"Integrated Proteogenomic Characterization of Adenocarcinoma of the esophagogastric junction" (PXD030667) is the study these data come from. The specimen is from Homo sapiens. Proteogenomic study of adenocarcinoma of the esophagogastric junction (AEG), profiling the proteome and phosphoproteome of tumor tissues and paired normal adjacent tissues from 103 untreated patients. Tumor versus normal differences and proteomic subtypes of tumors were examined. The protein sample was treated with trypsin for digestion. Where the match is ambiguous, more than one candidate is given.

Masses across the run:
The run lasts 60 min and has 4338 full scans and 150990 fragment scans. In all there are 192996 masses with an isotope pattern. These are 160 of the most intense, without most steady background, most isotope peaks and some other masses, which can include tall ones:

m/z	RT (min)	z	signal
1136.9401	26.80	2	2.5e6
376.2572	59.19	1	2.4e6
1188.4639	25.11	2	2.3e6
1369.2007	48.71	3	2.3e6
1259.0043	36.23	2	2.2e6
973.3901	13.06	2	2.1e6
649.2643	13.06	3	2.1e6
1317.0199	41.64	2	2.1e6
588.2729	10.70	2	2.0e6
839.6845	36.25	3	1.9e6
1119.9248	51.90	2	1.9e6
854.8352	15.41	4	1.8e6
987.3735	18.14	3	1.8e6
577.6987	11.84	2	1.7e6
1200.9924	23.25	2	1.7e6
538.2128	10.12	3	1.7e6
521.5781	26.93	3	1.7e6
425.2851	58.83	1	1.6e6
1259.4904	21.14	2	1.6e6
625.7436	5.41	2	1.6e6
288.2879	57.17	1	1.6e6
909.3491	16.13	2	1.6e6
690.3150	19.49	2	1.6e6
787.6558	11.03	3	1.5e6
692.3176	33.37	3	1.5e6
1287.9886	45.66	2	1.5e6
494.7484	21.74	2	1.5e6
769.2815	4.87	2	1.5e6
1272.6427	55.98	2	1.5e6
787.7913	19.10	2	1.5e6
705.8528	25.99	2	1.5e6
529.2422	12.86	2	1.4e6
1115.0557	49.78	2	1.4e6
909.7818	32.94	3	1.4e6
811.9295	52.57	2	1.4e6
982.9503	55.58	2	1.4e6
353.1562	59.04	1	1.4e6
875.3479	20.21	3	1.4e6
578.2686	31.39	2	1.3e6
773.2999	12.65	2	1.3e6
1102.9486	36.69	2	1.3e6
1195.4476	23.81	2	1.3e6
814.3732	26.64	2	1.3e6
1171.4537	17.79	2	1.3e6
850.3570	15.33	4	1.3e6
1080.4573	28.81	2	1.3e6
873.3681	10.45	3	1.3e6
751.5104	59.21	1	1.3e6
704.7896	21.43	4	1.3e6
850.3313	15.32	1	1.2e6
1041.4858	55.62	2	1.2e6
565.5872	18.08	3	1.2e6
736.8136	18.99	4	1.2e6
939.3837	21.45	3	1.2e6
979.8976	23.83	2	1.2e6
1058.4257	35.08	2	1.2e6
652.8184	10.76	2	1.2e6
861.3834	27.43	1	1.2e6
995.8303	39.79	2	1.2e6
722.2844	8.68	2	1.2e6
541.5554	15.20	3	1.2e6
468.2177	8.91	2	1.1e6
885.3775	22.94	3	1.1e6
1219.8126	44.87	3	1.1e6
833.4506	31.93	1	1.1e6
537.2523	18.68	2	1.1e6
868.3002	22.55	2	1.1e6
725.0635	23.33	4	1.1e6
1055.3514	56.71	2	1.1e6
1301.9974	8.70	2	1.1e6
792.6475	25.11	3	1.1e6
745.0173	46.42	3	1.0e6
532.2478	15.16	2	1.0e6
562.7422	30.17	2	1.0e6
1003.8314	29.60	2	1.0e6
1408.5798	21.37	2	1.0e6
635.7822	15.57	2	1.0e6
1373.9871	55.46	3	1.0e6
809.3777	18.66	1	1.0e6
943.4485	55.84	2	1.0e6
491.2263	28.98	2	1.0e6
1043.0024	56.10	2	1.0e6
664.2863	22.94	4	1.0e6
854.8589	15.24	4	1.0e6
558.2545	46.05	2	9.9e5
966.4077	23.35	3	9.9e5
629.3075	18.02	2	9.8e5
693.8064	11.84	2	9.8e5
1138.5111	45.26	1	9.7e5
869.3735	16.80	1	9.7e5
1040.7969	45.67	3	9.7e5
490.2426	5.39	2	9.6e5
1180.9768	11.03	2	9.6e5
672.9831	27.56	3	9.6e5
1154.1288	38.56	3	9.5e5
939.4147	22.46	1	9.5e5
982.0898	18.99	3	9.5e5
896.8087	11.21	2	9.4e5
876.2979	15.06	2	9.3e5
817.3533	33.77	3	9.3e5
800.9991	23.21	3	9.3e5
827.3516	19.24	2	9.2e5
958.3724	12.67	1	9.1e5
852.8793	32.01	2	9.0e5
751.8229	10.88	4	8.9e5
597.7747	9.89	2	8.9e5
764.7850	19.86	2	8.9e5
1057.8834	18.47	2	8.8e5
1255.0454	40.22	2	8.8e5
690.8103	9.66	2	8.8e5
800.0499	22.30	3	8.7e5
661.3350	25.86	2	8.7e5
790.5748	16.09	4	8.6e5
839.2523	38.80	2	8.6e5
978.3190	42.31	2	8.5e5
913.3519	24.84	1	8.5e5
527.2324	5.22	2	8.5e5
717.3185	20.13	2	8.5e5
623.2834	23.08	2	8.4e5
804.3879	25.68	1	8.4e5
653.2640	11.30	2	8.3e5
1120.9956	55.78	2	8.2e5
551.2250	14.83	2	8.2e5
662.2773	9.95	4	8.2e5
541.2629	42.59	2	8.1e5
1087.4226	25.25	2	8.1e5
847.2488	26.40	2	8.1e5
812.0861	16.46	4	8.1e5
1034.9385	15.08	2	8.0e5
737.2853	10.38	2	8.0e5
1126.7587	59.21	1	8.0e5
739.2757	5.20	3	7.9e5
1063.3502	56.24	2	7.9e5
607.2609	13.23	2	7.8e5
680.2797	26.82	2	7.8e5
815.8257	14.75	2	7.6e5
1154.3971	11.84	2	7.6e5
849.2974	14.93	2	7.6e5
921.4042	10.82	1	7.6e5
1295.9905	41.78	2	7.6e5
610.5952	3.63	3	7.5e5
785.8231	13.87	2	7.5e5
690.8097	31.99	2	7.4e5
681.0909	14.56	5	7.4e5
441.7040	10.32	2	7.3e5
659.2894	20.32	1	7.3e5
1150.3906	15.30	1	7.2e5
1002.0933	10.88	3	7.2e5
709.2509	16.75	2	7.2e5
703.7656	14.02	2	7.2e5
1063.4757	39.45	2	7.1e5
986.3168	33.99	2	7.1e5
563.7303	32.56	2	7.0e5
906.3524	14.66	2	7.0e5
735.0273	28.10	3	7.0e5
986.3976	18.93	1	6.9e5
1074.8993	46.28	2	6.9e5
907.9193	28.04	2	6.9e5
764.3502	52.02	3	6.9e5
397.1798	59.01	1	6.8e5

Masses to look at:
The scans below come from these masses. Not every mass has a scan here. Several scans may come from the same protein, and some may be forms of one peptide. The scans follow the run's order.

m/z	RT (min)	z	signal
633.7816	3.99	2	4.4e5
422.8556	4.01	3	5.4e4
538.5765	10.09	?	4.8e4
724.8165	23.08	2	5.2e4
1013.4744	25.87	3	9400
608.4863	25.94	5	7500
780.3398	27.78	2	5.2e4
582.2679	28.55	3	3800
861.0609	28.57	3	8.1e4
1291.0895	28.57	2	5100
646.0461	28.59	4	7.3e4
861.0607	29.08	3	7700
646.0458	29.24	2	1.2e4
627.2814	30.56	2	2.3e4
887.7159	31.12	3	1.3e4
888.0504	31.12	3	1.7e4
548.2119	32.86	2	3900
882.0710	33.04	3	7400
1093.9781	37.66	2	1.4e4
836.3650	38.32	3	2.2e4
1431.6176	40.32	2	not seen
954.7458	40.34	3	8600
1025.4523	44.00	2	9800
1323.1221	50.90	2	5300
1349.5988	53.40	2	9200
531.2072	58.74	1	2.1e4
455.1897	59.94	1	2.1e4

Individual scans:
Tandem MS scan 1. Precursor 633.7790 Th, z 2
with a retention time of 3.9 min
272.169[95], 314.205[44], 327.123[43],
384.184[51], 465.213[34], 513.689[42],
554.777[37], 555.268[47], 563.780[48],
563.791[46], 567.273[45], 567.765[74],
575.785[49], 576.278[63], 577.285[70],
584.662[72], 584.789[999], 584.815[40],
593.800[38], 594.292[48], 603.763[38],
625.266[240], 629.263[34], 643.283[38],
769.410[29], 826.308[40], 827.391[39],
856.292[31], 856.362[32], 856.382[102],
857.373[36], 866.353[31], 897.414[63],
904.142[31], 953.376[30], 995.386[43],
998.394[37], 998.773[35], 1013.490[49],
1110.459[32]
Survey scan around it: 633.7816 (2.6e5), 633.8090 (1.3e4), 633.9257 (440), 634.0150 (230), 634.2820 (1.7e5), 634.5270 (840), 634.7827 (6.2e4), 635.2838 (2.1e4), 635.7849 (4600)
Best hit: RRES(ph)QEEPR [near certain]
Source protein: Epidermal growth factor receptor kinase substrate 8-like protein 2 (EPS8L2, Q9H6S3)
Labelled peaks: 272.169 y2 | 1110.459 y8 | 866.353 b6 | 995.386 b7 | 384.184 y3-17 | 856.382 y7-98 | 897.414 b7-98 | 584.789 p-98^2+ | 625.266 p-17^2+

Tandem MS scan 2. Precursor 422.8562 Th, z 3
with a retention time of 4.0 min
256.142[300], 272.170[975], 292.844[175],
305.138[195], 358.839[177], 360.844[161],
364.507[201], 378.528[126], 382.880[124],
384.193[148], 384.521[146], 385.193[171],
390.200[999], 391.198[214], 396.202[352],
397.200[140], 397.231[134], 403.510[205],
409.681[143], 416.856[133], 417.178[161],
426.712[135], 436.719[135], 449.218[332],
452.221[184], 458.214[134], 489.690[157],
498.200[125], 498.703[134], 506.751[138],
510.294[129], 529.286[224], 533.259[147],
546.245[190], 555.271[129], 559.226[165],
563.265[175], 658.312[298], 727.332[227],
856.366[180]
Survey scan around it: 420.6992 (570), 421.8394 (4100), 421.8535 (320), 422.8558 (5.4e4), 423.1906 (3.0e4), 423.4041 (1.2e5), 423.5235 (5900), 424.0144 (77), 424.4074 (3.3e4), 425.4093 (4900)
Best hit: RRES(ph)QEEPR [near certain]
Source protein: Epidermal growth factor receptor kinase substrate 8-like protein 2 (EPS8L2, Q9H6S3)
Labelled peaks: 272.170 y2 | 658.312 y5 | 498.200 b7^2+ | 384.193 y3-17 | 727.332 y6-98 | 856.366 y7-98 | 506.751 y8-98^2+ | 256.142 b4-98^2+ | 449.218 b7-98^2+ | 489.690 b7-17^2+ | 390.200 p-98^3+ | 416.856 p-18^3+ | 417.178 p-17^3+ | 498.703 b7^2+ 13C

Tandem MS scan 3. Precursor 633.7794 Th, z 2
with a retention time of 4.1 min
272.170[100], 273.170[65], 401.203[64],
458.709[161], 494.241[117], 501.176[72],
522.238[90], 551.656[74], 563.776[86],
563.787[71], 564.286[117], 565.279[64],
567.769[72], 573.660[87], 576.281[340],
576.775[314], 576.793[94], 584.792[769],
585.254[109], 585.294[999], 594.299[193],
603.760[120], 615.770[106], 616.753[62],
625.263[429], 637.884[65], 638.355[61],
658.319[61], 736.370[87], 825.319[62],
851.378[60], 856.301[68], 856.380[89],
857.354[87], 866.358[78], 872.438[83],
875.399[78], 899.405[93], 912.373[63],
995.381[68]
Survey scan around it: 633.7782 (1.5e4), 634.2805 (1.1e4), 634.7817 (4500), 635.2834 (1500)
Best hit: RRES(ph)QEEPR [near certain]
Source protein: Epidermal growth factor receptor kinase substrate 8-like protein 2 (EPS8L2, Q9H6S3)
Labelled peaks: 272.170 y2 | 658.319 y5 | 825.319 y6 | 866.358 b6 | 856.380 y7-98 | 584.792 p-98^2+ | 625.263 p-17^2+ | 585.294 p-98^2+ 13C

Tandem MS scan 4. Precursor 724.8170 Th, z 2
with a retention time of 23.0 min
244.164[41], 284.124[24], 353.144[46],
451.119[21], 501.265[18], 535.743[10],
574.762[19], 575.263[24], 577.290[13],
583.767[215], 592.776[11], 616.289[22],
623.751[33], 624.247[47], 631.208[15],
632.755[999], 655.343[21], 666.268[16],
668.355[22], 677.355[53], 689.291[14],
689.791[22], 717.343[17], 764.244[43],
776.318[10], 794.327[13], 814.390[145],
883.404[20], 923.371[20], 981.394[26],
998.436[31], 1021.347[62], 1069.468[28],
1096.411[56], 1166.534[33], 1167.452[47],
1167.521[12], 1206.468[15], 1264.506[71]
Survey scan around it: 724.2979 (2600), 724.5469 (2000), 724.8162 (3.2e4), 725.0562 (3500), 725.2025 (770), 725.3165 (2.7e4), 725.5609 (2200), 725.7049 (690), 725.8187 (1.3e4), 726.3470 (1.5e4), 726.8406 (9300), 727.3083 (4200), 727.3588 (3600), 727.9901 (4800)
Best hit: AIPADS(ph)PTDQEPK [near certain]
Source protein: Choline/ethanolamine transporter FLVCR1 (FLVCR1, Q9Y5Y0)
Labelled peaks: 244.164 y2 | 501.265 y4 | 616.289 y5 | 717.343 y6 | 814.390 y7 | 981.394 y8 | 1096.411 y9 | 1167.452 y10 | 1264.506 y11 | 632.755 y11^2+ | 689.291 y12^2+ | 883.404 y8-98 | 998.436 y9-98 | 1069.468 y10-98 | 1166.534 y11-98 | 583.767 y11-98^2+ | 623.751 y11-18^2+ | 624.247 y11-17^2+ | 284.124 PAD internal | 451.119 PADS(ph) internal | 689.791 y12^2+ 13C

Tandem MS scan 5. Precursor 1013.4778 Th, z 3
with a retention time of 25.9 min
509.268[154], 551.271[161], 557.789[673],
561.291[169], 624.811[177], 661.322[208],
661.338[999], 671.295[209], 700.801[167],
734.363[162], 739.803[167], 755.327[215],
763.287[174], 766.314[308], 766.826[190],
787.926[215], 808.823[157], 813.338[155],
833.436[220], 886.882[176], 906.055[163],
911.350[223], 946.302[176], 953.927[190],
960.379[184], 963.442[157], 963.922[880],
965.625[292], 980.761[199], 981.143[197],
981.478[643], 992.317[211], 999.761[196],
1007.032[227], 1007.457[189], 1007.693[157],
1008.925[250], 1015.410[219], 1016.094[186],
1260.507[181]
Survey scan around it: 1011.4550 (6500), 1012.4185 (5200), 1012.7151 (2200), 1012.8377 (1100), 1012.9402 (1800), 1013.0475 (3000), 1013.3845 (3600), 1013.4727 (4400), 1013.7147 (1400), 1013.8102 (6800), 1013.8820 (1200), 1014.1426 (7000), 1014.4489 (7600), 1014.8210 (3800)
Best hit: NSQKHS(ph)PTSEPTPPGDALPPVSSPHTHR [long shot]; alternatively NSQKHSPTSEPT(ph)PPGDALPPVSSPHTHR [long shot]; alternatively NSQKHSPTS(ph)EPTPPGDALPPVSSPHTHR [long shot]; alternatively NS(ph)QKHSPTSEPTPPGDALPPVSSPHTHR [long shot]
Source protein: Epidermal growth factor receptor kinase substrate 8-like protein 2 (EPS8L2, Q9H6S3), if the peptide is right
Labelled peaks, taking the likeliest candidate: 734.363 y6 | 509.268 y9^2+ | 557.789 y10^2+ | 960.379 b8 | 813.338 b15^2+ | 953.927 b18-18^2+ | 1007.457 p-18^3+

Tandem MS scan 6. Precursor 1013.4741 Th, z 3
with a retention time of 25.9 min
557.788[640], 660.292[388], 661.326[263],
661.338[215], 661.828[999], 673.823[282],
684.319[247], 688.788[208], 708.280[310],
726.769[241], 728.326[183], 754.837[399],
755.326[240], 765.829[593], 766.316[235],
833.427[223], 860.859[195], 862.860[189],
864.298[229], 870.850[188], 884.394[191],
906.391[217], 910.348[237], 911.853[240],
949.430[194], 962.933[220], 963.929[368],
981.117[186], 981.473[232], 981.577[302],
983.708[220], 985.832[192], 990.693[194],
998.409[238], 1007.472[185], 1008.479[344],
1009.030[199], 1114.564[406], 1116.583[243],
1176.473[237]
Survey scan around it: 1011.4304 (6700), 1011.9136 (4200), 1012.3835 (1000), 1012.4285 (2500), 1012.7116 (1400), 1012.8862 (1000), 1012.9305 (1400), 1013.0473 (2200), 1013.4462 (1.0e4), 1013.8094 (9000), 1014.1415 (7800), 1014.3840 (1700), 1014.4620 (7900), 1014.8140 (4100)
Best hit: NSQKHS(ph)PTSEPTPPGDALPPVSSPHTHR [toss-up]; alternatively NS(ph)QKHSPTSEPTPPGDALPPVSSPHTHR [long shot]
Source protein: Epidermal growth factor receptor kinase substrate 8-like protein 2 (EPS8L2, Q9H6S3), if the peptide is right
Labelled peaks, taking the likeliest candidate: 1114.564 y10 | 557.788 y10^2+ | 1176.473 b10 | 870.850 b16^2+ | 906.391 b17^2+ | 962.933 b18^2+ | 949.430 b9-98 | 1007.472 p-18^3+

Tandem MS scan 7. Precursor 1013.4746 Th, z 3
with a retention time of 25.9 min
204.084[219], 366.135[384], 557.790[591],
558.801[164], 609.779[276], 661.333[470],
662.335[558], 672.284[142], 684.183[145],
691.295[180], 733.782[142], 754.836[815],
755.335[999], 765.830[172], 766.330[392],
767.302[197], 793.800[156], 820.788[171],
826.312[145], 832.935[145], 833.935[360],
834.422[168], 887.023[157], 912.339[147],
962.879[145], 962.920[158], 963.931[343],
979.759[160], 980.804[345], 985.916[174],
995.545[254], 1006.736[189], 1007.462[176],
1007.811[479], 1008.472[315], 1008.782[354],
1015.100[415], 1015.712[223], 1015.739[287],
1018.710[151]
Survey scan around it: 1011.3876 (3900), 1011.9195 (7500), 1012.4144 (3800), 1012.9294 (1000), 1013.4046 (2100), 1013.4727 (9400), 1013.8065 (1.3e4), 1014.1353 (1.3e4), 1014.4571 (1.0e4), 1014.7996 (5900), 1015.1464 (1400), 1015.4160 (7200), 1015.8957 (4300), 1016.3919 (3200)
Best hit: NSQKHS(ph)PTSEPTPPGDALPPVSSPHTHR [long shot]; alternatively NSQKHSPTSEPT(ph)PPGDALPPVSSPHTHR [long shot]; alternatively NSQKHSPTS(ph)EPTPPGDALPPVSSPHTHR [long shot]
Source protein: Epidermal growth factor receptor kinase substrate 8-like protein 2 (EPS8L2, Q9H6S3), if the peptide is right
Labelled peaks, taking the likeliest candidate: 557.790 y10^2+ | 832.935 y16^2+ | 962.920 b18^2+ | 980.804 p-98^3+ | 1007.462 p-18^3+ | 1007.811 p-17^3+

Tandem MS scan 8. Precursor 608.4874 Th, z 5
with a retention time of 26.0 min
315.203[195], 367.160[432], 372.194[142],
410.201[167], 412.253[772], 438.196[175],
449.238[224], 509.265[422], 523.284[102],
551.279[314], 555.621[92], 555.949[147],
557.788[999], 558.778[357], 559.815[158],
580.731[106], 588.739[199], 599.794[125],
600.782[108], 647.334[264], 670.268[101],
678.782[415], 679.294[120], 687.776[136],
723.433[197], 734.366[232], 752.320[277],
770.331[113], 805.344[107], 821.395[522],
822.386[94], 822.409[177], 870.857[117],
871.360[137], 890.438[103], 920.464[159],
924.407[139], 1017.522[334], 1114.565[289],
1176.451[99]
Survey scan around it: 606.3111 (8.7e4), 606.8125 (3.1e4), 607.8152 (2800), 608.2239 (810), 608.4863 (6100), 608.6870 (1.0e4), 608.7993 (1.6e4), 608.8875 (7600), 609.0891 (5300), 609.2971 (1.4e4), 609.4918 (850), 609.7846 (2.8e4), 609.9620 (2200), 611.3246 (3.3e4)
Best hit: NSQKHS(ph)PTSEPTPPGDALPPVSSPHTHR [toss-up]; alternatively NS(ph)QKHSPTSEPTPPGDALPPVSSPHTHR [long shot]; alternatively NSQKHSPTS(ph)EPTPPGDALPPVSSPHTHR [long shot]
Source protein: Epidermal growth factor receptor kinase substrate 8-like protein 2 (EPS8L2, Q9H6S3), if the peptide is right
Labelled peaks, taking the likeliest candidate: 647.334 y5 | 734.366 y6 | 821.395 y7 | 920.464 y8 | 1017.522 y9 | 509.265 y9^2+ | 1114.565 y10 | 557.788 y10^2+ | 372.194 y10^3+ | 555.621 y16^3+ | 1176.451 b10 | 588.739 b10^2+ | 687.776 b12^2+ | 870.857 b16^2+ | 678.782 b12-18^2+ | 367.160 PPGD internal | 438.196 PPGDA internal | 551.279 PPGDAL internal | 871.360 b16^2+ 13C

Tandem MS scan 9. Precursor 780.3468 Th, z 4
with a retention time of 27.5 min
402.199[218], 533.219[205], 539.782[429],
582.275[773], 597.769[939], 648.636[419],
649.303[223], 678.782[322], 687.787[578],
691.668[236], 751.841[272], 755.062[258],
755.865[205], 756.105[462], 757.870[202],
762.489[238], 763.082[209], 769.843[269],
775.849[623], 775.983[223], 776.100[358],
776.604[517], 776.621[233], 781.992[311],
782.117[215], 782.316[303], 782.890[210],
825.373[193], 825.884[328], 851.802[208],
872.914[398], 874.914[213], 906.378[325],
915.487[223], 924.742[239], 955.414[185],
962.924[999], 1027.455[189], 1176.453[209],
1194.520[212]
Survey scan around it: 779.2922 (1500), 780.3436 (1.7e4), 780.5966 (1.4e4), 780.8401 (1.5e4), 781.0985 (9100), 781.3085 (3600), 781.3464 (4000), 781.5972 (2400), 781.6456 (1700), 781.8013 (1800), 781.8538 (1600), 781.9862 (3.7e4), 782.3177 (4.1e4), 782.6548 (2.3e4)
Best hit: NSQKHS(ph)PTSEPTPPGDALPPVSS(ph)PHTHR [long shot]; alternatively NS(ph)QKHSPTSEPTPPGDALPPVSS(ph)PHTHR [long shot]; alternatively NSQKHS(ph)PTSEPTPPGDALPPVS(ph)SPHTHR [long shot]; alternatively NSQKHS(ph)PTSEPTPPGDALPPVSSPHT(ph)HR [long shot]
Source protein: Epidermal growth factor receptor kinase substrate 8-like protein 2 (EPS8L2, Q9H6S3), if the peptide is right
Labelled peaks, taking the likeliest candidate: 1194.520 y10 | 597.769 y10^2+ | 775.849 y14^2+ | 872.914 y16^2+ | 582.275 y16^3+ | 1176.453 b10 | 687.787 b12^2+ | 906.378 b17^2+ | 962.924 b18^2+ | 402.199 y7-98^2+ | 1027.455 y19-18^2+ | 678.782 b12-18^2+ | 755.865 p-98^4+ | 776.100 p-17^4+

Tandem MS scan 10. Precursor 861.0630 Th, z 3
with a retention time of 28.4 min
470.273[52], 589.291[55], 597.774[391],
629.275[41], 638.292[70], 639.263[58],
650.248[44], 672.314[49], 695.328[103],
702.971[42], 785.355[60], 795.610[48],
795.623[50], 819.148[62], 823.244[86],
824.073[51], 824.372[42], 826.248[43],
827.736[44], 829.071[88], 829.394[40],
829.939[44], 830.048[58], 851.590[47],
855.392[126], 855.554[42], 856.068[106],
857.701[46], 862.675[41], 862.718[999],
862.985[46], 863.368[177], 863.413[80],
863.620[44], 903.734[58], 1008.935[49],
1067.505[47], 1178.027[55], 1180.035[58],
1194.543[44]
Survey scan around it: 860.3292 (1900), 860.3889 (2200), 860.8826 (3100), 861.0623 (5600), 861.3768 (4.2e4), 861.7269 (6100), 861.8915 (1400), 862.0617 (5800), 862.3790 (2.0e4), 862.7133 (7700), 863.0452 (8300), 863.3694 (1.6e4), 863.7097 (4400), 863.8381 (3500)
Best hit: HSPTSEPTPPGDALPPVSS(ph)PHTHR [toss-up]; alternatively HSPTSEPTPPGDALPPVS(ph)SPHTHR [long shot]; alternatively HSPTSEPTPPGDALPPVSSPHT(ph)HR [long shot]
Source protein: Epidermal growth factor receptor kinase substrate 8-like protein 2 (EPS8L2, Q9H6S3), if the peptide is right
Labelled peaks, taking the likeliest candidate: 1194.543 y10 | 597.774 y10^2+ | 824.372 y15^2+ | 639.263 b6 | 855.392 p-17^3+

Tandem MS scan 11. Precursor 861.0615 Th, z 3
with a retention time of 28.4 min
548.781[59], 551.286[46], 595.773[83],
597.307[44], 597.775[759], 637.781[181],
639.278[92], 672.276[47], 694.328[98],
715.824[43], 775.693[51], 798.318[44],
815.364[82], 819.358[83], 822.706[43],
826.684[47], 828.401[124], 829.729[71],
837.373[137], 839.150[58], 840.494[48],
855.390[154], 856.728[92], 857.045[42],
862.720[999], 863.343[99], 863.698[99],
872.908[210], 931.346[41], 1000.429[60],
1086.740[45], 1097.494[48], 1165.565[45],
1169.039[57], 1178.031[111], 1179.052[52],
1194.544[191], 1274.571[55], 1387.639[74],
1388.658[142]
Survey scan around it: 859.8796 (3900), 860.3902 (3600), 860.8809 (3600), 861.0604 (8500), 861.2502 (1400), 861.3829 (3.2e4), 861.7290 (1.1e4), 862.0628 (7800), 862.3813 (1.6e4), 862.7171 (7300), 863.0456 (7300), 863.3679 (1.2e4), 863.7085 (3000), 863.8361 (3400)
Best hit: HSPTSEPTPPGDALPPVSS(ph)PHTHR [likely]; alternatively HSPTSEPTPPGDALPPVS(ph)SPHTHR [long shot]; alternatively HSPTSEPTPPGDALPPVSSPHT(ph)HR [long shot]
Source protein: Epidermal growth factor receptor kinase substrate 8-like protein 2 (EPS8L2, Q9H6S3)
Labelled peaks, taking the likeliest candidate: 1000.429 y8 | 1097.494 y9 | 1194.544 y10 | 597.775 y10^2+ | 872.908 y16^2+ | 1179.052 y22^2+ | 639.278 b6 | 837.373 b8 | 1274.571 b13 | 637.781 b13^2+ | 1387.639 b14 | 694.328 b14^2+ | 548.781 y10-98^2+ | 815.364 y15-18^2+ | 819.358 b8-18 | 828.401 p-98^3+ | 855.390 p-17^3+ | 551.286 PPGDAL internal

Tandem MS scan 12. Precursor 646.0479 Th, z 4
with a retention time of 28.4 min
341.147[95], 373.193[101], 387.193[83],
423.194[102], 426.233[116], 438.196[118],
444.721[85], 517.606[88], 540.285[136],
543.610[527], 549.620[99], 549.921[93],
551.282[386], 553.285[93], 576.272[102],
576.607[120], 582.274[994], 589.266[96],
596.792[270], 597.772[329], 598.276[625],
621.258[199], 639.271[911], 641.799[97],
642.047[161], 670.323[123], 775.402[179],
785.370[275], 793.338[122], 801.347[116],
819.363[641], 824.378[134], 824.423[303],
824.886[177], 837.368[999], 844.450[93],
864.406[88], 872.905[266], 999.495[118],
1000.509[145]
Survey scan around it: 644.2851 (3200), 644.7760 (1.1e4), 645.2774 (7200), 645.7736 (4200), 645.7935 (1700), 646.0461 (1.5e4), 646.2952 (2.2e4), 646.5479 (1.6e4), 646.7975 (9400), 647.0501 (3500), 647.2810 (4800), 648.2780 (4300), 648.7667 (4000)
Best hit: HSPTSEPTPPGDALPPVSS(ph)PHTHR [likely]; alternatively HSPTSEPTPPGDALPPVS(ph)SPHTHR [long shot]; alternatively HSPTSEPTPPGDALPPVSSPHT(ph)HR [long shot]
Source protein: Epidermal growth factor receptor kinase substrate 8-like protein 2 (EPS8L2, Q9H6S3)
Labelled peaks, taking the likeliest candidate: 597.772 y10^2+ | 824.378 y15^2+ | 549.921 y15^3+ | 872.905 y16^2+ | 582.274 y16^3+ | 423.194 b4 | 639.271 b6 | 837.368 b8 | 999.495 y9-98 | 589.266 y10-17^2+ | 775.402 y15-98^2+ | 864.406 y16-17^2+ | 621.258 b6-18 | 819.363 b8-18 | 641.799 p-17^4+ | 438.196 PPGDA internal | 551.282 PPGDAL internal | 642.047 p-17^4+ 13C | 824.886 y15^2+ 13C

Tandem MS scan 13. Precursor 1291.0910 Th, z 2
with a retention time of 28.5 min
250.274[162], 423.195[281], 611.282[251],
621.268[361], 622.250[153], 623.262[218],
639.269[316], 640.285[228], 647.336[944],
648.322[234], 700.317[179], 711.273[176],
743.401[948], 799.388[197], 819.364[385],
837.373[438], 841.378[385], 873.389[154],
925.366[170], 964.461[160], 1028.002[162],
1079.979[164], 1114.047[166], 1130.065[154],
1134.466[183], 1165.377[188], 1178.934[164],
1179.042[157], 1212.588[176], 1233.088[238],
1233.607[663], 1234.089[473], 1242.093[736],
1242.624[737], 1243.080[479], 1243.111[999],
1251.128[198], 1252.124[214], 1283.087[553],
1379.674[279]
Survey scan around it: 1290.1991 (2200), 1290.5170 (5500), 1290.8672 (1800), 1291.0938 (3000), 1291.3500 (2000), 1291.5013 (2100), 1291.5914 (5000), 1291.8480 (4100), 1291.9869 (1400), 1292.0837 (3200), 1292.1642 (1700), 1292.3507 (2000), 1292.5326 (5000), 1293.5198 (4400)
Best hit: HSPTSEPTPPGDALPPVSS(ph)PHTHR [toss-up]; alternatively HSPTSEPTPPGDALPPVS(ph)SPHTHR [long shot]
Source protein: Epidermal growth factor receptor kinase substrate 8-like protein 2 (EPS8L2, Q9H6S3), if the peptide is right
Labelled peaks, taking the likeliest candidate: 647.336 y5 | 1079.979 y20^2+ | 1179.042 y22^2+ | 423.195 b4 | 639.269 b6 | 837.373 b8 | 1130.065 y22-98^2+ | 621.268 b6-18 | 819.364 b8-18 | 1242.093 p-98^2+

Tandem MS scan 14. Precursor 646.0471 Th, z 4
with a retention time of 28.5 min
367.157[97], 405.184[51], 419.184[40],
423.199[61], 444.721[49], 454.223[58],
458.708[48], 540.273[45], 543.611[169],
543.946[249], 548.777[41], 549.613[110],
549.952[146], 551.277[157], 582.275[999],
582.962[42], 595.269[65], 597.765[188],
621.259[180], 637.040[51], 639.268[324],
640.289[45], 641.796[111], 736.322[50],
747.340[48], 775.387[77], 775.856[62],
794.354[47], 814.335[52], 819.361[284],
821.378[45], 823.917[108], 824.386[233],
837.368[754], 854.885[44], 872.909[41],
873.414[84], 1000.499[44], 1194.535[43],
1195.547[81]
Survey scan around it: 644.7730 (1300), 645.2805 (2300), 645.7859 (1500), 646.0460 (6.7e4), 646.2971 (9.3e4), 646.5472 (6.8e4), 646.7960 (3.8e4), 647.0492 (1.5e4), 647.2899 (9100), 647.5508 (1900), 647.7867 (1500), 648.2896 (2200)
Best hit: HSPTSEPTPPGDALPPVSS(ph)PHTHR [likely]; alternatively HSPTSEPTPPGDALPPVSSPHT(ph)HR [long shot]
Source protein: Epidermal growth factor receptor kinase substrate 8-like protein 2 (EPS8L2, Q9H6S3)
Labelled peaks, taking the likeliest candidate: 814.335 y6 | 1194.535 y10 | 597.765 y10^2+ | 747.340 y13^2+ | 775.856 y14^2+ | 824.386 y15^2+ | 872.909 y16^2+ | 582.275 y16^3+ | 423.199 b4 | 639.268 b6 | 736.322 b7 | 837.368 b8 | 419.184 b8^2+ | 548.777 y10-98^2+ | 775.387 y15-98^2+ | 823.917 y16-98^2+ | 405.184 b4-18 | 621.259 b6-18 | 819.361 b8-18 | 458.708 b9-18^2+ | 641.796 p-17^4+ | 367.157 PPGD internal | 551.277 PPGDAL internal | 873.414 y16^2+ 13C

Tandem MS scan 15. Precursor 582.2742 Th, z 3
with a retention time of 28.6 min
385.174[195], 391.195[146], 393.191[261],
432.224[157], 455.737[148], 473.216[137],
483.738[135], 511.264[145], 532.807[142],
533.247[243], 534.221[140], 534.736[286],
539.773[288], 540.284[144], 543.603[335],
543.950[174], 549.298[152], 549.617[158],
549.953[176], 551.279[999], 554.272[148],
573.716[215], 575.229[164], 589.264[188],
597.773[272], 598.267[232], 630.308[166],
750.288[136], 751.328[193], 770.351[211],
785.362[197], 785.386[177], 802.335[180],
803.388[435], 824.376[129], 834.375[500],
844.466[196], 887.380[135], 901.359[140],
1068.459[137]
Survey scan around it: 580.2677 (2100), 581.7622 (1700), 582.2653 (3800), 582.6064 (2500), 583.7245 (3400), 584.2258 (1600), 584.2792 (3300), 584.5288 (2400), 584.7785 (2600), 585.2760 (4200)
Best hit: none found

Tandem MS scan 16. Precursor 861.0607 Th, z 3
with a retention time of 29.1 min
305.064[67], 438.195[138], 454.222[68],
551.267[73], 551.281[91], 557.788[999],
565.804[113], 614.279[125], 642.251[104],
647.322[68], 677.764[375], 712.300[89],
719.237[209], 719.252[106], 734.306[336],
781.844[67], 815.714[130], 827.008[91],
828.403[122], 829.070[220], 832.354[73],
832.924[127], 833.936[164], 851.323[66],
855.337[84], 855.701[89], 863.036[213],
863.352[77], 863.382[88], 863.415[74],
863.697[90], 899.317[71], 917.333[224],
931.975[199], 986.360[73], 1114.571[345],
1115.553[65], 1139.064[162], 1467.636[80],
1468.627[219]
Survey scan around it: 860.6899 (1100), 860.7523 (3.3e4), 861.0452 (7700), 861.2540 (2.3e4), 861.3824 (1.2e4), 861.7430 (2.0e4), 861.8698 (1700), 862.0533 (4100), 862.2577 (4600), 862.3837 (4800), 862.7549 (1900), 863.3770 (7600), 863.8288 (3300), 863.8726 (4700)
Best hit: HS(ph)PTSEPTPPGDALPPVSSPHTHR [very likely]
Source protein: Epidermal growth factor receptor kinase substrate 8-like protein 2 (EPS8L2, Q9H6S3)
Labelled peaks: 1114.571 y10 | 557.788 y10^2+ | 832.924 y16^2+ | 931.975 y18^2+ | 1139.064 y22^2+ | 305.064 b2 | 719.237 b6 | 917.333 b8 | 642.251 b12^2+ | 677.764 b13^2+ | 734.306 b14^2+ | 899.317 b8-18 | 828.403 p-98^3+ | 438.195 PPGDA internal | 551.281 PPGDAL internal

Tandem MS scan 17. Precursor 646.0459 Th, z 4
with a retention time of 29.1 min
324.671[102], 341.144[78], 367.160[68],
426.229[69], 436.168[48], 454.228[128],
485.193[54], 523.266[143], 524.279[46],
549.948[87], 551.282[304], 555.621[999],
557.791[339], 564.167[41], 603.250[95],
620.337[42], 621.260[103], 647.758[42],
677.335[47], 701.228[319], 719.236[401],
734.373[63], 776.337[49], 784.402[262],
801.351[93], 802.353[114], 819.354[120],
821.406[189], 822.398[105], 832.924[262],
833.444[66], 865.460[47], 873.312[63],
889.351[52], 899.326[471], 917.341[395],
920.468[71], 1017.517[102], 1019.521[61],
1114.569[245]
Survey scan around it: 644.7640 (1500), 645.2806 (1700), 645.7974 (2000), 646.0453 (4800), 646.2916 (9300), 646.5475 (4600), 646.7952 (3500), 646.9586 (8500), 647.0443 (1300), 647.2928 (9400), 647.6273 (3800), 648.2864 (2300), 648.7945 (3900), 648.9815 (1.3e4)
The same neutral mass as scan 16, at another charge and at about the same time. Shared peaks include that scan's b6, b8, y10, y10^2+ and y16^2+.
Best hit: HS(ph)PTSEPTPPGDALPPVSSPHTHR [likely]
Source protein: Epidermal growth factor receptor kinase substrate 8-like protein 2 (EPS8L2, Q9H6S3), if the peptide is right
Labelled peaks: 734.373 y6 | 821.406 y7 | 920.468 y8 | 1017.517 y9 | 1114.569 y10 | 557.791 y10^2+ | 784.402 y15^2+ | 523.266 y15^3+ | 832.924 y16^2+ | 555.621 y16^3+ | 719.236 b6 | 917.341 b8 | 621.260 b6-98 | 701.228 b6-18 | 819.354 b8-98 | 899.326 b8-18 | 341.144 PGDA internal | 367.160 PPGD internal | 454.228 PGDAL internal | 551.282 PPGDAL internal

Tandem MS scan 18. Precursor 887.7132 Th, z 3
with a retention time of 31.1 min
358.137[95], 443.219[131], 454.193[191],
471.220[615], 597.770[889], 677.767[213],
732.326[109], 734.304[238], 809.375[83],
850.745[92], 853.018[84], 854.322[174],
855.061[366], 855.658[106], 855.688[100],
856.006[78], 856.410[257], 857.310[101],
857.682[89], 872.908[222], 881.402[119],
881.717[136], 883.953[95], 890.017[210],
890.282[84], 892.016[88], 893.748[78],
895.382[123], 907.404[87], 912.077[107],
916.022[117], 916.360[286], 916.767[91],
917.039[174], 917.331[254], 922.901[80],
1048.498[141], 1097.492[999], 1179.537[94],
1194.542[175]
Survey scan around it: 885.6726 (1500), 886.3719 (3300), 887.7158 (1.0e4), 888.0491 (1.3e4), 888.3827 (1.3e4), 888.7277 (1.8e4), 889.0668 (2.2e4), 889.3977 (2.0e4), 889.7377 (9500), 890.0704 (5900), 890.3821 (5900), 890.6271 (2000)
Best hit: HS(ph)PTSEPTPPGDALPPVSS(ph)PHTHR [long shot]; alternatively HSPTS(ph)EPTPPGDALPPVSS(ph)PHTHR [long shot]; alternatively HSPTSEPT(ph)PPGDALPPVSS(ph)PHTHR [long shot]; alternatively HS(ph)PTSEPTPPGDALPPVS(ph)SPHTHR [long shot]
Source protein: Epidermal growth factor receptor kinase substrate 8-like protein 2 (EPS8L2, Q9H6S3), if the peptide is right
Labelled peaks, taking the likeliest candidate: 1097.492 y9 | 1194.542 y10 | 597.770 y10^2+ | 872.908 y16^2+ | 917.331 b8 | 677.767 b13^2+ | 734.304 b14^2+ | 855.061 p-98^3+ | 881.717 p-18^3+

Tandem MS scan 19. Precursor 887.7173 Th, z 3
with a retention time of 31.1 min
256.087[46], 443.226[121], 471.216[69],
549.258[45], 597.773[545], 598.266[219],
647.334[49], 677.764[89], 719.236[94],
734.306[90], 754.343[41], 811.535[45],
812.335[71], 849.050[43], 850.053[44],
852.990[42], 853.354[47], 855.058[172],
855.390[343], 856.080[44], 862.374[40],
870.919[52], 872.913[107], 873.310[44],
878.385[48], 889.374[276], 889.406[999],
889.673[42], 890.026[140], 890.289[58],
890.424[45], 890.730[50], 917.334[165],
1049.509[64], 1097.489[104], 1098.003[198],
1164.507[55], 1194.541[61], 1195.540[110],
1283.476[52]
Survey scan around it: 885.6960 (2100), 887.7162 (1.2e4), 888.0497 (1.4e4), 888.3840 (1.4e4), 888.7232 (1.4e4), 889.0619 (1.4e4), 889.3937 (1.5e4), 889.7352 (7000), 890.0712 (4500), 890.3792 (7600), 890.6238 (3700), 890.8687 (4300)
Compared with scan 16, the neutral mass is about 79.97 Da heavier. Recurring here: scan 16's b6, b8, b13^2+ and b14^2+. Moved by the same mass, divided by the ion's charge: scan 16's y10 to 1194.541, y10^2+ to 597.773, y16^2+ to 872.913.
Best hit: HS(ph)PTSEPTPPGDALPPVSS(ph)PHTHR [toss-up]; alternatively HSPTS(ph)EPTPPGDALPPVSS(ph)PHTHR [long shot]; alternatively HS(ph)PTSEPTPPGDALPPVS(ph)SPHTHR [long shot]; alternatively HSPT(ph)SEPTPPGDALPPVSS(ph)PHTHR [long shot]
Source protein: Epidermal growth factor receptor kinase substrate 8-like protein 2 (EPS8L2, Q9H6S3)
Labelled peaks, taking the likeliest candidate: 647.334 y5 | 1097.489 y9 | 549.258 y9^2+ | 1194.541 y10 | 597.773 y10^2+ | 872.913 y16^2+ | 719.236 b6 | 917.334 b8 | 1283.476 b12 | 677.764 b13^2+ | 734.306 b14^2+ | 855.058 p-98^3+ | 855.390 p-98^3+ 13C

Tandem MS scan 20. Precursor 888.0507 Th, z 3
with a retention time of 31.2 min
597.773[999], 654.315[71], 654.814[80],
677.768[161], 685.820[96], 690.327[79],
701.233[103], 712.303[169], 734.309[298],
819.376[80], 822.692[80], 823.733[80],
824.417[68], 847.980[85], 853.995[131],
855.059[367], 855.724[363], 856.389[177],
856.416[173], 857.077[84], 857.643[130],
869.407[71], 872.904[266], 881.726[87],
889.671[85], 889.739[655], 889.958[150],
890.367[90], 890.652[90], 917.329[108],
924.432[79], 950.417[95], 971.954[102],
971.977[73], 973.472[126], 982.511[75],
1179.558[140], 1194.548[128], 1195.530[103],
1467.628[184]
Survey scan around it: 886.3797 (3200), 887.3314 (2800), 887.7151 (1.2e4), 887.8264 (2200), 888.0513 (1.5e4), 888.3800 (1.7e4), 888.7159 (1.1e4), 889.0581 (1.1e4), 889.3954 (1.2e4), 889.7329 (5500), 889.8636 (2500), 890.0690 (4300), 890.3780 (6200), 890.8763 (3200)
Best hit: HS(ph)PTSEPTPPGDALPPVSS(ph)PHTHR picked at isotope +1 [long shot]; alternatively HS(ph)PTSEPTPPGDALPPVS(ph)SPHTHR picked at isotope +1 [long shot]; alternatively HSPTS(ph)EPTPPGDALPPVSS(ph)PHTHR picked at isotope +1 [long shot]
Source protein: Epidermal growth factor receptor kinase substrate 8-like protein 2 (EPS8L2, Q9H6S3), if the peptide is right
Labelled peaks, taking the likeliest candidate: 1194.548 y10 | 597.773 y10^2+ | 654.315 y11^2+ | 872.904 y16^2+ | 971.954 y18^2+ | 917.329 b8 | 677.768 b13^2+ | 1467.628 b14 | 734.309 b14^2+ | 924.432 b18^2+ | 701.233 b6-18 | 819.376 b8-98 | 855.059 p-98^3+ | 881.726 p-18^3+ | 654.814 y11^2+ 13C

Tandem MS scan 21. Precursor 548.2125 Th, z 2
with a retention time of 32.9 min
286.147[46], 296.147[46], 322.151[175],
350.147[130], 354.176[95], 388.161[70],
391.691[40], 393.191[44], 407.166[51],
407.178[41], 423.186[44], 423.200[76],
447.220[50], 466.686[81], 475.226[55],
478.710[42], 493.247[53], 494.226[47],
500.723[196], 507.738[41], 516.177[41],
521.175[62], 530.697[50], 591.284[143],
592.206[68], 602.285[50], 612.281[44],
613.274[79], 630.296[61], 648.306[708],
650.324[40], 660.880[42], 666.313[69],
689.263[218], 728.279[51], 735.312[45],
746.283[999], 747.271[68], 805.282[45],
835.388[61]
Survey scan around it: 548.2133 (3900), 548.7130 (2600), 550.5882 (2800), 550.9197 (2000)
Best hit: YWGPAS(ph)PTH [near certain]
Source protein: Epidermal growth factor receptor kinase substrate 8-like protein 2 (EPS8L2, Q9H6S3)
Labelled peaks: 354.176 y3 | 521.175 y4 | 592.206 y5 | 689.263 y6 | 746.283 y7 | 466.686 y8^2+ | 350.147 b2 | 407.166 b3 | 423.200 y4-98 | 494.226 y5-98 | 591.284 y6-98 | 296.147 y6-98^2+ | 648.306 y7-98 | 728.279 y7-18 | 322.151 a2

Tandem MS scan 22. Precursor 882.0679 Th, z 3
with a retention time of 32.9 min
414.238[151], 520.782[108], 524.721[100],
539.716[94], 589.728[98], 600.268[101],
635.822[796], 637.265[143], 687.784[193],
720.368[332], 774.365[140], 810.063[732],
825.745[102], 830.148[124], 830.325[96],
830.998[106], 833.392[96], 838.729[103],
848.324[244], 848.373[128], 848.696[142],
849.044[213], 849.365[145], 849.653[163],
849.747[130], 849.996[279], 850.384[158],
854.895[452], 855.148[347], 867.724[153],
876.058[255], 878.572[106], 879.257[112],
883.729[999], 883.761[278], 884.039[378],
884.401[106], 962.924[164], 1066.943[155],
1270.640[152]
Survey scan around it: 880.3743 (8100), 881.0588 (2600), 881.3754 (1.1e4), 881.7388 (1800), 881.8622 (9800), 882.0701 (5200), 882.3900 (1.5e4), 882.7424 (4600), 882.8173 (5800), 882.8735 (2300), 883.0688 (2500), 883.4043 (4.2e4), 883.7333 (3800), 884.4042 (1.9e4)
Best hit: NSQKHS(ph)PTSEPTPPGDALPPVSSPH [long shot]; alternatively NSQKHSPTS(ph)EPTPPGDALPPVSSPH [long shot]
Source protein: Epidermal growth factor receptor kinase substrate 8-like protein 2 (EPS8L2, Q9H6S3), if the peptide is right
Labelled peaks, taking the likeliest candidate: 720.368 y7 | 1270.640 y13 | 635.822 y13^2+ | 637.265 b11^2+ | 687.784 b12^2+ | 962.924 b18^2+ | 876.058 p-18^3+

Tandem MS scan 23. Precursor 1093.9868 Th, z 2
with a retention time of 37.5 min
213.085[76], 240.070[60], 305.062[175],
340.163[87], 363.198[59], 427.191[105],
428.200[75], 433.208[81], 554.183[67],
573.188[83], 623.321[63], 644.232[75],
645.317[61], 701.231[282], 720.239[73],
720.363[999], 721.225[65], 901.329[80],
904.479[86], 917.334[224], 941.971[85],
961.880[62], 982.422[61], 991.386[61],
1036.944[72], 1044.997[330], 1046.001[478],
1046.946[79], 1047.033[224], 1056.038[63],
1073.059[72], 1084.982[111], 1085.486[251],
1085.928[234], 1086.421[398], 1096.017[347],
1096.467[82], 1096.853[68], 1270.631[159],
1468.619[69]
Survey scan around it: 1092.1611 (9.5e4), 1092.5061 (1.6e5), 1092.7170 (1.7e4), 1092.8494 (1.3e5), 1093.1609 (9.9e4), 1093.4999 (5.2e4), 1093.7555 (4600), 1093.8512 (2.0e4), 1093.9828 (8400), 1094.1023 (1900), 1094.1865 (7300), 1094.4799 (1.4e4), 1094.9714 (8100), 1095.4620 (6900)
Compared with scan 16, the neutral mass is about 394.20 Da lighter. The peaks in common include scan 16's b2 and b8. Moved by the same mass, divided by the ion's charge: scan 16's y10 to 720.363 (y7 here), y22^2+ to 941.971 (y19^2+ here).
Best hit: HS(ph)PTSEPTPPGDALPPVSSPH [very likely]
Source protein: Epidermal growth factor receptor kinase substrate 8-like protein 2 (EPS8L2, Q9H6S3)
Labelled peaks: 340.163 y3 | 427.191 y4 | 623.321 y6 | 720.363 y7 | 904.479 y9 | 1270.631 y13 | 941.971 y19^2+ | 305.062 b2 | 917.334 b8 | 701.231 b6-18 | 1044.997 p-98^2+ | 1084.982 p-18^2+ | 1085.486 p-17^2+

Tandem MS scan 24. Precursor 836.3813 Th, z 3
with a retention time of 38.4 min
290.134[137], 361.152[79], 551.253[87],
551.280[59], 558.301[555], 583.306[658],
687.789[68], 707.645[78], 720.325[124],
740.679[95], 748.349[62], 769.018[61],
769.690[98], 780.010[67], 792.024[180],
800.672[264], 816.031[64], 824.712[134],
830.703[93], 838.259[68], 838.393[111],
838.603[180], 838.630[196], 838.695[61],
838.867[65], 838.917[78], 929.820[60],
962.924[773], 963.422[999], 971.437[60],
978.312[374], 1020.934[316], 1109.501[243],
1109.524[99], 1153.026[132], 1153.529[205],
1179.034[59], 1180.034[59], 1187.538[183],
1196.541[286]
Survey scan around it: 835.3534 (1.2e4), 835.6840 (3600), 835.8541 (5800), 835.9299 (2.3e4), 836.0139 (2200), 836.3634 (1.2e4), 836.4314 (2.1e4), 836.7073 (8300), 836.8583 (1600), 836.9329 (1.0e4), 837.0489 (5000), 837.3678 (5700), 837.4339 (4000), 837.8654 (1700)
Best hit: NSQKHS(ph)PTSEPTPPGDALPPVSSP [long shot]; alternatively NSQKHSPTSEPT(ph)PPGDALPPVSSP [long shot]; alternatively NSQKHSPTS(ph)EPTPPGDALPPVSSP [long shot]; alternatively NS(ph)QKHSPTSEPTPPGDALPPVSSP [long shot]
Source protein: Epidermal growth factor receptor kinase substrate 8-like protein 2 (EPS8L2, Q9H6S3)
Labelled peaks, taking the likeliest candidate: 290.134 y3 | 583.306 y6 | 1153.529 y22^2+ | 687.789 b12^2+ | 962.924 b18^2+ | 1109.501 b21^2+ | 1153.026 b22^2+ | 1196.541 b23^2+ | 1187.538 b23-18^2+ | 830.703 p-17^3+ | 551.280 PPGDAL internal | 963.422 b18^2+ 13C

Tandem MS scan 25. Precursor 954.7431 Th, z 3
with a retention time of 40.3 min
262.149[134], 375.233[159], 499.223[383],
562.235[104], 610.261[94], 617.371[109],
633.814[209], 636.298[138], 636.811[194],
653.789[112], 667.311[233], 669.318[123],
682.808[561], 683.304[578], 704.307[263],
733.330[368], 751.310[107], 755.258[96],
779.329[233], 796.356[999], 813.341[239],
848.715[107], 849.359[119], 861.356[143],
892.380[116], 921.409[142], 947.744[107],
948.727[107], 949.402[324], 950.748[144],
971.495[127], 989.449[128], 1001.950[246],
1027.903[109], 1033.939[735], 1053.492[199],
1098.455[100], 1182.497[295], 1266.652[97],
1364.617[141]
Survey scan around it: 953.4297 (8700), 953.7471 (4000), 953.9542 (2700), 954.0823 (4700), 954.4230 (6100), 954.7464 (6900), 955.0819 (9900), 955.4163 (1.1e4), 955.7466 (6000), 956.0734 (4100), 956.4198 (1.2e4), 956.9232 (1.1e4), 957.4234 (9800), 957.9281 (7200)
Best hit: AGQNQPAEPDASAC(cam)TPES(ph)PQEELLSR [very likely]
Source protein: Junctional cadherin 5-associated protein (JCAD, Q9P266)
Labelled peaks: 262.149 y2 | 375.233 y3 | 1364.617 y11 | 682.808 y11^2+ | 733.330 y12^2+ | 813.341 y13^2+ | 892.380 y15^2+ | 1033.939 y18^2+ | 1098.455 y19^2+ | 1182.497 y21^2+ | 499.223 b5 | 667.311 b7 | 796.356 b8 | 633.814 y11-98^2+ | 779.329 b8-17 | 948.727 p-18^3+ | 683.304 y11^2+ 13C

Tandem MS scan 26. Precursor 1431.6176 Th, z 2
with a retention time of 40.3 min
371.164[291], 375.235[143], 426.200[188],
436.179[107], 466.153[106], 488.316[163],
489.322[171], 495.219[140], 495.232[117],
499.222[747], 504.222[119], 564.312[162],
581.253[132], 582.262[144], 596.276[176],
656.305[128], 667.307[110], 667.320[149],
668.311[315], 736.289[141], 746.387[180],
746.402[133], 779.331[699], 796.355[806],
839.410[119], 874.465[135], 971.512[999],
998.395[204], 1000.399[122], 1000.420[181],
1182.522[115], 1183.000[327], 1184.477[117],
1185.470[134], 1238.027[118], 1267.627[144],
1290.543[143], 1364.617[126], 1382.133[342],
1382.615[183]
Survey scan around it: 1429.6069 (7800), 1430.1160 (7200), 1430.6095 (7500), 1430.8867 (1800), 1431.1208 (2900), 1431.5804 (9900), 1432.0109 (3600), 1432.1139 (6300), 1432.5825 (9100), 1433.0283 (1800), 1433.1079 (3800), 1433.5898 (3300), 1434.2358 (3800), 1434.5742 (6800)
The same neutral mass as scan 25, in a different charge state and at about the same time. Shared peaks include that scan's b5, b7, b8, y3, y11 and y21^2+.
Best hit: AGQNQPAEPDASAC(cam)TPES(ph)PQEELLSR [very likely]
Source protein: Junctional cadherin 5-associated protein (JCAD, Q9P266)
Labelled peaks: 375.235 y3 | 488.316 y4 | 746.402 y6 | 874.465 y7 | 971.512 y8 | 1364.617 y11 | 1182.522 y21^2+ | 371.164 b4 | 499.222 b5 | 596.276 b6 | 667.320 b7 | 796.355 b8 | 1238.027 y22-17^2+ | 779.331 b8-17 | 1382.615 p-98^2+ | 426.200 QPAE internal | 581.253 PAEPDA internal

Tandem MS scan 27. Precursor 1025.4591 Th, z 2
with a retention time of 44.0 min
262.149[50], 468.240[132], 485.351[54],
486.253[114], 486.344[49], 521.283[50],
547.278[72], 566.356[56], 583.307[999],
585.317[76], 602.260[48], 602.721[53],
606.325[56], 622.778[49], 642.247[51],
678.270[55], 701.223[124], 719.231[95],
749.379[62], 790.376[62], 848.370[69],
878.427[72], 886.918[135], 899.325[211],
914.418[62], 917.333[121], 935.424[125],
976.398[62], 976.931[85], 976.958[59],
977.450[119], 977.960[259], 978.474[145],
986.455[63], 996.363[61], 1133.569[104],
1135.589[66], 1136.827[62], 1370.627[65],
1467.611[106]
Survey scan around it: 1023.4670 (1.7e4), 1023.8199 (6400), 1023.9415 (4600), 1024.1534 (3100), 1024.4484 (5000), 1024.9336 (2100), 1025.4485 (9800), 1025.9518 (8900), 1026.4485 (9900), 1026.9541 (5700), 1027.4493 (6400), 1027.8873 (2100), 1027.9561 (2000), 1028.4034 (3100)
Compared with scan 23, this peptide measures about 137.06 Da lighter. Shared peaks include scan 23's b8. Moved by the same mass: that scan's y7 to 583.307 (y6 here), y13 to 1133.569 (y12 here).
Best hit: HS(ph)PTSEPTPPGDALPPVSSP [toss-up]; alternatively HSPTS(ph)EPTPPGDALPPVSSP [long shot]; alternatively HSPT(ph)SEPTPPGDALPPVSSP [long shot]
Source protein: Epidermal growth factor receptor kinase substrate 8-like protein 2 (EPS8L2, Q9H6S3)
Labelled peaks, taking the likeliest candidate: 486.253 y5 | 583.307 y6 | 1133.569 y12 | 719.231 b6 | 917.333 b8 | 642.247 b12^2+ | 1467.611 b14 | 468.240 y5-18 | 701.223 b6-18 | 899.325 b8-18 | 996.363 b9-18

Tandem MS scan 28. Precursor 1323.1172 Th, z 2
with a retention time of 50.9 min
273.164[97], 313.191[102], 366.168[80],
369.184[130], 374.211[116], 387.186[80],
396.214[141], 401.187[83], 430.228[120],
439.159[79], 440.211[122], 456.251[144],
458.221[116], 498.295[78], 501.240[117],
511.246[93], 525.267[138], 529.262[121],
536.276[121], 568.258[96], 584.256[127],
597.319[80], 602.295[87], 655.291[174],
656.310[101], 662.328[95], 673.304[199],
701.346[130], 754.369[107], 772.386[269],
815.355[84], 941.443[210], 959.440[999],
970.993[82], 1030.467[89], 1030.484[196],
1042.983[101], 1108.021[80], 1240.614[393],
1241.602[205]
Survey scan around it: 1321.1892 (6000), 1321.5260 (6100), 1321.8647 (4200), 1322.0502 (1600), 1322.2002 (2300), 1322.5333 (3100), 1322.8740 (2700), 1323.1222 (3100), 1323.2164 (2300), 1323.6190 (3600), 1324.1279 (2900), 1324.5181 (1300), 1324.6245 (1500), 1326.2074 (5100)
Best hit: DSLAAASGVLGGPQT(ph)PLAPEEETQAR [very likely]
Source protein: Choline/ethanolamine transporter FLVCR1 (FLVCR1, Q9Y5Y0)
Labelled peaks: 374.211 y3 | 959.440 y8 | 1030.484 y9 | 1240.614 y11 | 387.186 b4 | 458.221 b5 | 529.262 b6 | 673.304 b8 | 772.386 b9 | 941.443 y8-18 | 815.355 y14-17^2+ | 440.211 b5-18 | 511.246 b6-18 | 754.369 b9-18 | 430.228 a5

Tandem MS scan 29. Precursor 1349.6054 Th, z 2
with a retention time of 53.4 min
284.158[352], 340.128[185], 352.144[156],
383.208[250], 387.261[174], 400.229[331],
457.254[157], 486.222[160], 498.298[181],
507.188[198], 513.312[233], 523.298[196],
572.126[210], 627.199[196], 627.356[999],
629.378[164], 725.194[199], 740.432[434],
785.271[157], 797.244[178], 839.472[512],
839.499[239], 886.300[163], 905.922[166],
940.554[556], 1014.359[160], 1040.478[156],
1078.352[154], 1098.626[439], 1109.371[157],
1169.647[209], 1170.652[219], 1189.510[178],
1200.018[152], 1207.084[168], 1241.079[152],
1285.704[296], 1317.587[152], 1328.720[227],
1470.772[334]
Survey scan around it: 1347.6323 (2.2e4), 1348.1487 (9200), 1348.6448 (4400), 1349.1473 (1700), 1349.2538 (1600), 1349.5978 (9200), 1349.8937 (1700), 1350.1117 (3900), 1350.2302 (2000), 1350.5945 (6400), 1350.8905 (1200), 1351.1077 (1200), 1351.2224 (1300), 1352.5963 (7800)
Best hit: TIS(ph)IADGNSSDSDADAGTTVLNLQPR [long shot]; alternatively TISIADGNSSDS(ph)DADAGTTVLNLQPR [long shot]; alternatively T(ph)ISIADGNSSDSDADAGTTVLNLQPR [long shot]; alternatively TISIADGNSS(ph)DSDADAGTTVLNLQPR [long shot]
Source protein: Sodium/hydrogen exchanger 2 (SLC9A2, Q9UBY0), if the peptide is right
Labelled peaks, taking the likeliest candidate: 400.229 y3 | 513.312 y4 | 627.356 y5 | 740.432 y6 | 839.499 y7 | 940.554 y8 | 1098.626 y10 | 1169.647 y11 | 1470.772 y14 | 383.208 y3-17 | 284.158 b3-98 | 1170.652 y11 13C

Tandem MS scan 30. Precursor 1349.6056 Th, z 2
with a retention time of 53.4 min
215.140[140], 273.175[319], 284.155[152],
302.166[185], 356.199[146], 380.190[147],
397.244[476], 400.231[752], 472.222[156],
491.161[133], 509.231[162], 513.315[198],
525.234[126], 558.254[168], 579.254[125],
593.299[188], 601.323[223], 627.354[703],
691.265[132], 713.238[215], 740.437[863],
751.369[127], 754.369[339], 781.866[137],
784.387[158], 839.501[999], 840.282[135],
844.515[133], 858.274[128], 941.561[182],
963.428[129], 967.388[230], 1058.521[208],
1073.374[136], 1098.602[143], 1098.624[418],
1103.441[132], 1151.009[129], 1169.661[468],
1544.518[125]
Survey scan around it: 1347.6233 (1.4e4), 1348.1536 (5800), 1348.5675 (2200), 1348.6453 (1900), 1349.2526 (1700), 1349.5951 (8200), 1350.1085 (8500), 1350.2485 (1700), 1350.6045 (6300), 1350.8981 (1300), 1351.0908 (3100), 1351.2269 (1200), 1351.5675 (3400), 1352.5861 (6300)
Best hit: TISIADGNSSDS(ph)DADAGTTVLNLQPR [toss-up]; alternatively TISIADGNSS(ph)DSDADAGTTVLNLQPR [long shot]; alternatively TISIADGNS(ph)SDSDADAGTTVLNLQPR [long shot]
Source protein: Sodium/hydrogen exchanger 2 (SLC9A2, Q9UBY0)
Labelled peaks, taking the likeliest candidate: 400.231 y3 | 513.315 y4 | 627.354 y5 | 740.437 y6 | 839.501 y7 | 1098.624 y10 | 1169.661 y11 | 215.140 b2 | 302.166 b3 | 601.323 b6 | 284.155 b3-18 | 397.244 b4-18 | 754.369 b8-18

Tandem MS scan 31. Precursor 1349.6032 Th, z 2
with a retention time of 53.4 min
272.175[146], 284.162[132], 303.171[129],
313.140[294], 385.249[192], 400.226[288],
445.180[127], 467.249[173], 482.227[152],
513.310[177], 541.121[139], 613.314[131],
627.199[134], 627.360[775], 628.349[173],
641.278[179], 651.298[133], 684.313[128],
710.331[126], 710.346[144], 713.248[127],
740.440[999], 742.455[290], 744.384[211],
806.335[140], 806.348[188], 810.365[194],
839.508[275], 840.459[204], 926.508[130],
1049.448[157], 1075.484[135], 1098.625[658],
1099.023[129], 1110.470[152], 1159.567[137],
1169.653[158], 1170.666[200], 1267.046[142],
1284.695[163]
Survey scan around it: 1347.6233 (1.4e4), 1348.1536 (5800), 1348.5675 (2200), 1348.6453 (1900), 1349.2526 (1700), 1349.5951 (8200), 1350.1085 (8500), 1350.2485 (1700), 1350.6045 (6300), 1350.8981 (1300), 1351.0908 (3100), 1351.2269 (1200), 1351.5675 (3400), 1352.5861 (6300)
Best hit: TIS(ph)IADGNSSDSDADAGTTVLNLQPR [long shot]; alternatively TISIADGNSSDS(ph)DADAGTTVLNLQPR [long shot]; alternatively TISIADGNSS(ph)DSDADAGTTVLNLQPR [long shot]; alternatively T(ph)ISIADGNSSDSDADAGTTVLNLQPR [long shot]
Source protein: Sodium/hydrogen exchanger 2 (SLC9A2, Q9UBY0), if the peptide is right
Labelled peaks, taking the likeliest candidate: 272.175 y2 | 400.226 y3 | 513.310 y4 | 627.360 y5 | 740.440 y6 | 839.508 y7 | 1098.625 y10 | 1169.653 y11 | 1284.695 y12 | 284.162 b3-98 | 1170.666 y11 13C

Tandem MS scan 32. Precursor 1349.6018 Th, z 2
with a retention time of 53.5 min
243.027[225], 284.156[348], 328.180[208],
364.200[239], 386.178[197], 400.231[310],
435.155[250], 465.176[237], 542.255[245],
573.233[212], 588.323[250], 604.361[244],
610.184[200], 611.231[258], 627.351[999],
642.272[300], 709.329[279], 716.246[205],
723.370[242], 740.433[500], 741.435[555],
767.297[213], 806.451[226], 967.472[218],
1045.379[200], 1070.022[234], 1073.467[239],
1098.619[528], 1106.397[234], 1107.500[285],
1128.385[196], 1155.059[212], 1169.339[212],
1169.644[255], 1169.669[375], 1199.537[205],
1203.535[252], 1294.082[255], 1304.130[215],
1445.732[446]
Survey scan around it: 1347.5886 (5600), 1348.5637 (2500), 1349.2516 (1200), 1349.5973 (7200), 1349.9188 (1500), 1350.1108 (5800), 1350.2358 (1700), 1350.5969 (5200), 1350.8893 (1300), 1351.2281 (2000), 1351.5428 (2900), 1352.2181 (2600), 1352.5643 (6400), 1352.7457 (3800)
Best hit: TIS(ph)IADGNSSDSDADAGTTVLNLQPR [long shot]; alternatively T(ph)ISIADGNSSDSDADAGTTVLNLQPR [long shot]; alternatively TISIADGNSSDS(ph)DADAGTTVLNLQPR [long shot]; alternatively TISIADGNSS(ph)DSDADAGTTVLNLQPR [long shot]
Source protein: Sodium/hydrogen exchanger 2 (SLC9A2, Q9UBY0), if the peptide is right
Labelled peaks, taking the likeliest candidate: 400.231 y3 | 627.351 y5 | 740.433 y6 | 1098.619 y10 | 1169.669 y11 | 284.156 b3-98

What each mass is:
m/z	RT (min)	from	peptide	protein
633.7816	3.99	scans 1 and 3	RRES(ph)QEEPR	EPS8L2
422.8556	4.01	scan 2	RRES(ph)QEEPR	EPS8L2
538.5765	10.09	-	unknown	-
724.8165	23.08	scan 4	AIPADS(ph)PTDQEPK	FLVCR1
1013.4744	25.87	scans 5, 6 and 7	NSQKHS(ph)PTSEPTPPGDALPPVSSPHTHR (only a guess)	EPS8L2, if the peptide is right
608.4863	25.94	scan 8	NSQKHS(ph)PTSEPTPPGDALPPVSSPHTHR (uncertain)	EPS8L2, if the peptide is right
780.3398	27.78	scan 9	NSQKHS(ph)PTSEPTPPGDALPPVSS(ph)PHTHR (only a guess)	EPS8L2, if the peptide is right
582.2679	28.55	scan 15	unknown	-
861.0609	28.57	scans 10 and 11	HSPTSEPTPPGDALPPVSS(ph)PHTHR (site uncertain)	EPS8L2
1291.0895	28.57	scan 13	HSPTSEPTPPGDALPPVSS(ph)PHTHR (only a guess)	EPS8L2, if the peptide is right
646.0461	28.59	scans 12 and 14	HSPTSEPTPPGDALPPVSS(ph)PHTHR (site uncertain)	EPS8L2
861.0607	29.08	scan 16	HS(ph)PTSEPTPPGDALPPVSSPHTHR	EPS8L2
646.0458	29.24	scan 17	HS(ph)PTSEPTPPGDALPPVSSPHTHR (uncertain)	EPS8L2, if the peptide is right
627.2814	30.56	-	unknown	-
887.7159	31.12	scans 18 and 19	HS(ph)PTSEPTPPGDALPPVSS(ph)PHTHR (site uncertain)	EPS8L2
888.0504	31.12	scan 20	HS(ph)PTSEPTPPGDALPPVSS(ph)PHTHR picked at isotope +1 (only a guess)	EPS8L2, if the peptide is right
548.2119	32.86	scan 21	YWGPAS(ph)PTH	EPS8L2
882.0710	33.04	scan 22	NSQKHS(ph)PTSEPTPPGDALPPVSSPH (only a guess)	EPS8L2, if the peptide is right
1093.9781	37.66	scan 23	HS(ph)PTSEPTPPGDALPPVSSPH	EPS8L2
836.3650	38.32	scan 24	NSQKHS(ph)PTSEPTPPGDALPPVSSP (site uncertain)	EPS8L2
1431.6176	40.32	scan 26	AGQNQPAEPDASAC(cam)TPES(ph)PQEELLSR	JCAD
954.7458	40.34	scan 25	AGQNQPAEPDASAC(cam)TPES(ph)PQEELLSR	JCAD
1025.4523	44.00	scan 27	HS(ph)PTSEPTPPGDALPPVSSP (site uncertain)	EPS8L2
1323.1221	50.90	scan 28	DSLAAASGVLGGPQT(ph)PLAPEEETQAR	FLVCR1
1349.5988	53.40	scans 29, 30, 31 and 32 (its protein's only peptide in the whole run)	TISIADGNSSDS(ph)DADAGTTVLNLQPR (site uncertain)	SLC9A2 (rests on one peptide)
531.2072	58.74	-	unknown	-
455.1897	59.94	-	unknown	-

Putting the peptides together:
- Scans 1, 2, 3, 11, 12, 14, 16, 19, 21, 23, 24 and 27: 6 peptides of Epidermal growth factor receptor kinase substrate 8-like protein 2 (EPS8L2, Q9H6S3). These scans cover residues 237-245, 458-485 and 565-573 of its 715 residues. Scans 5, 6, 7, 8, 9, 10, 13, 17, 18, 20 and 22 may belong here too.
- Scans 4 and 28: 2 peptides of Choline/ethanolamine transporter FLVCR1 (FLVCR1, Q9Y5Y0). These scans cover residues 55-80 and 531-543 of its 555 residues.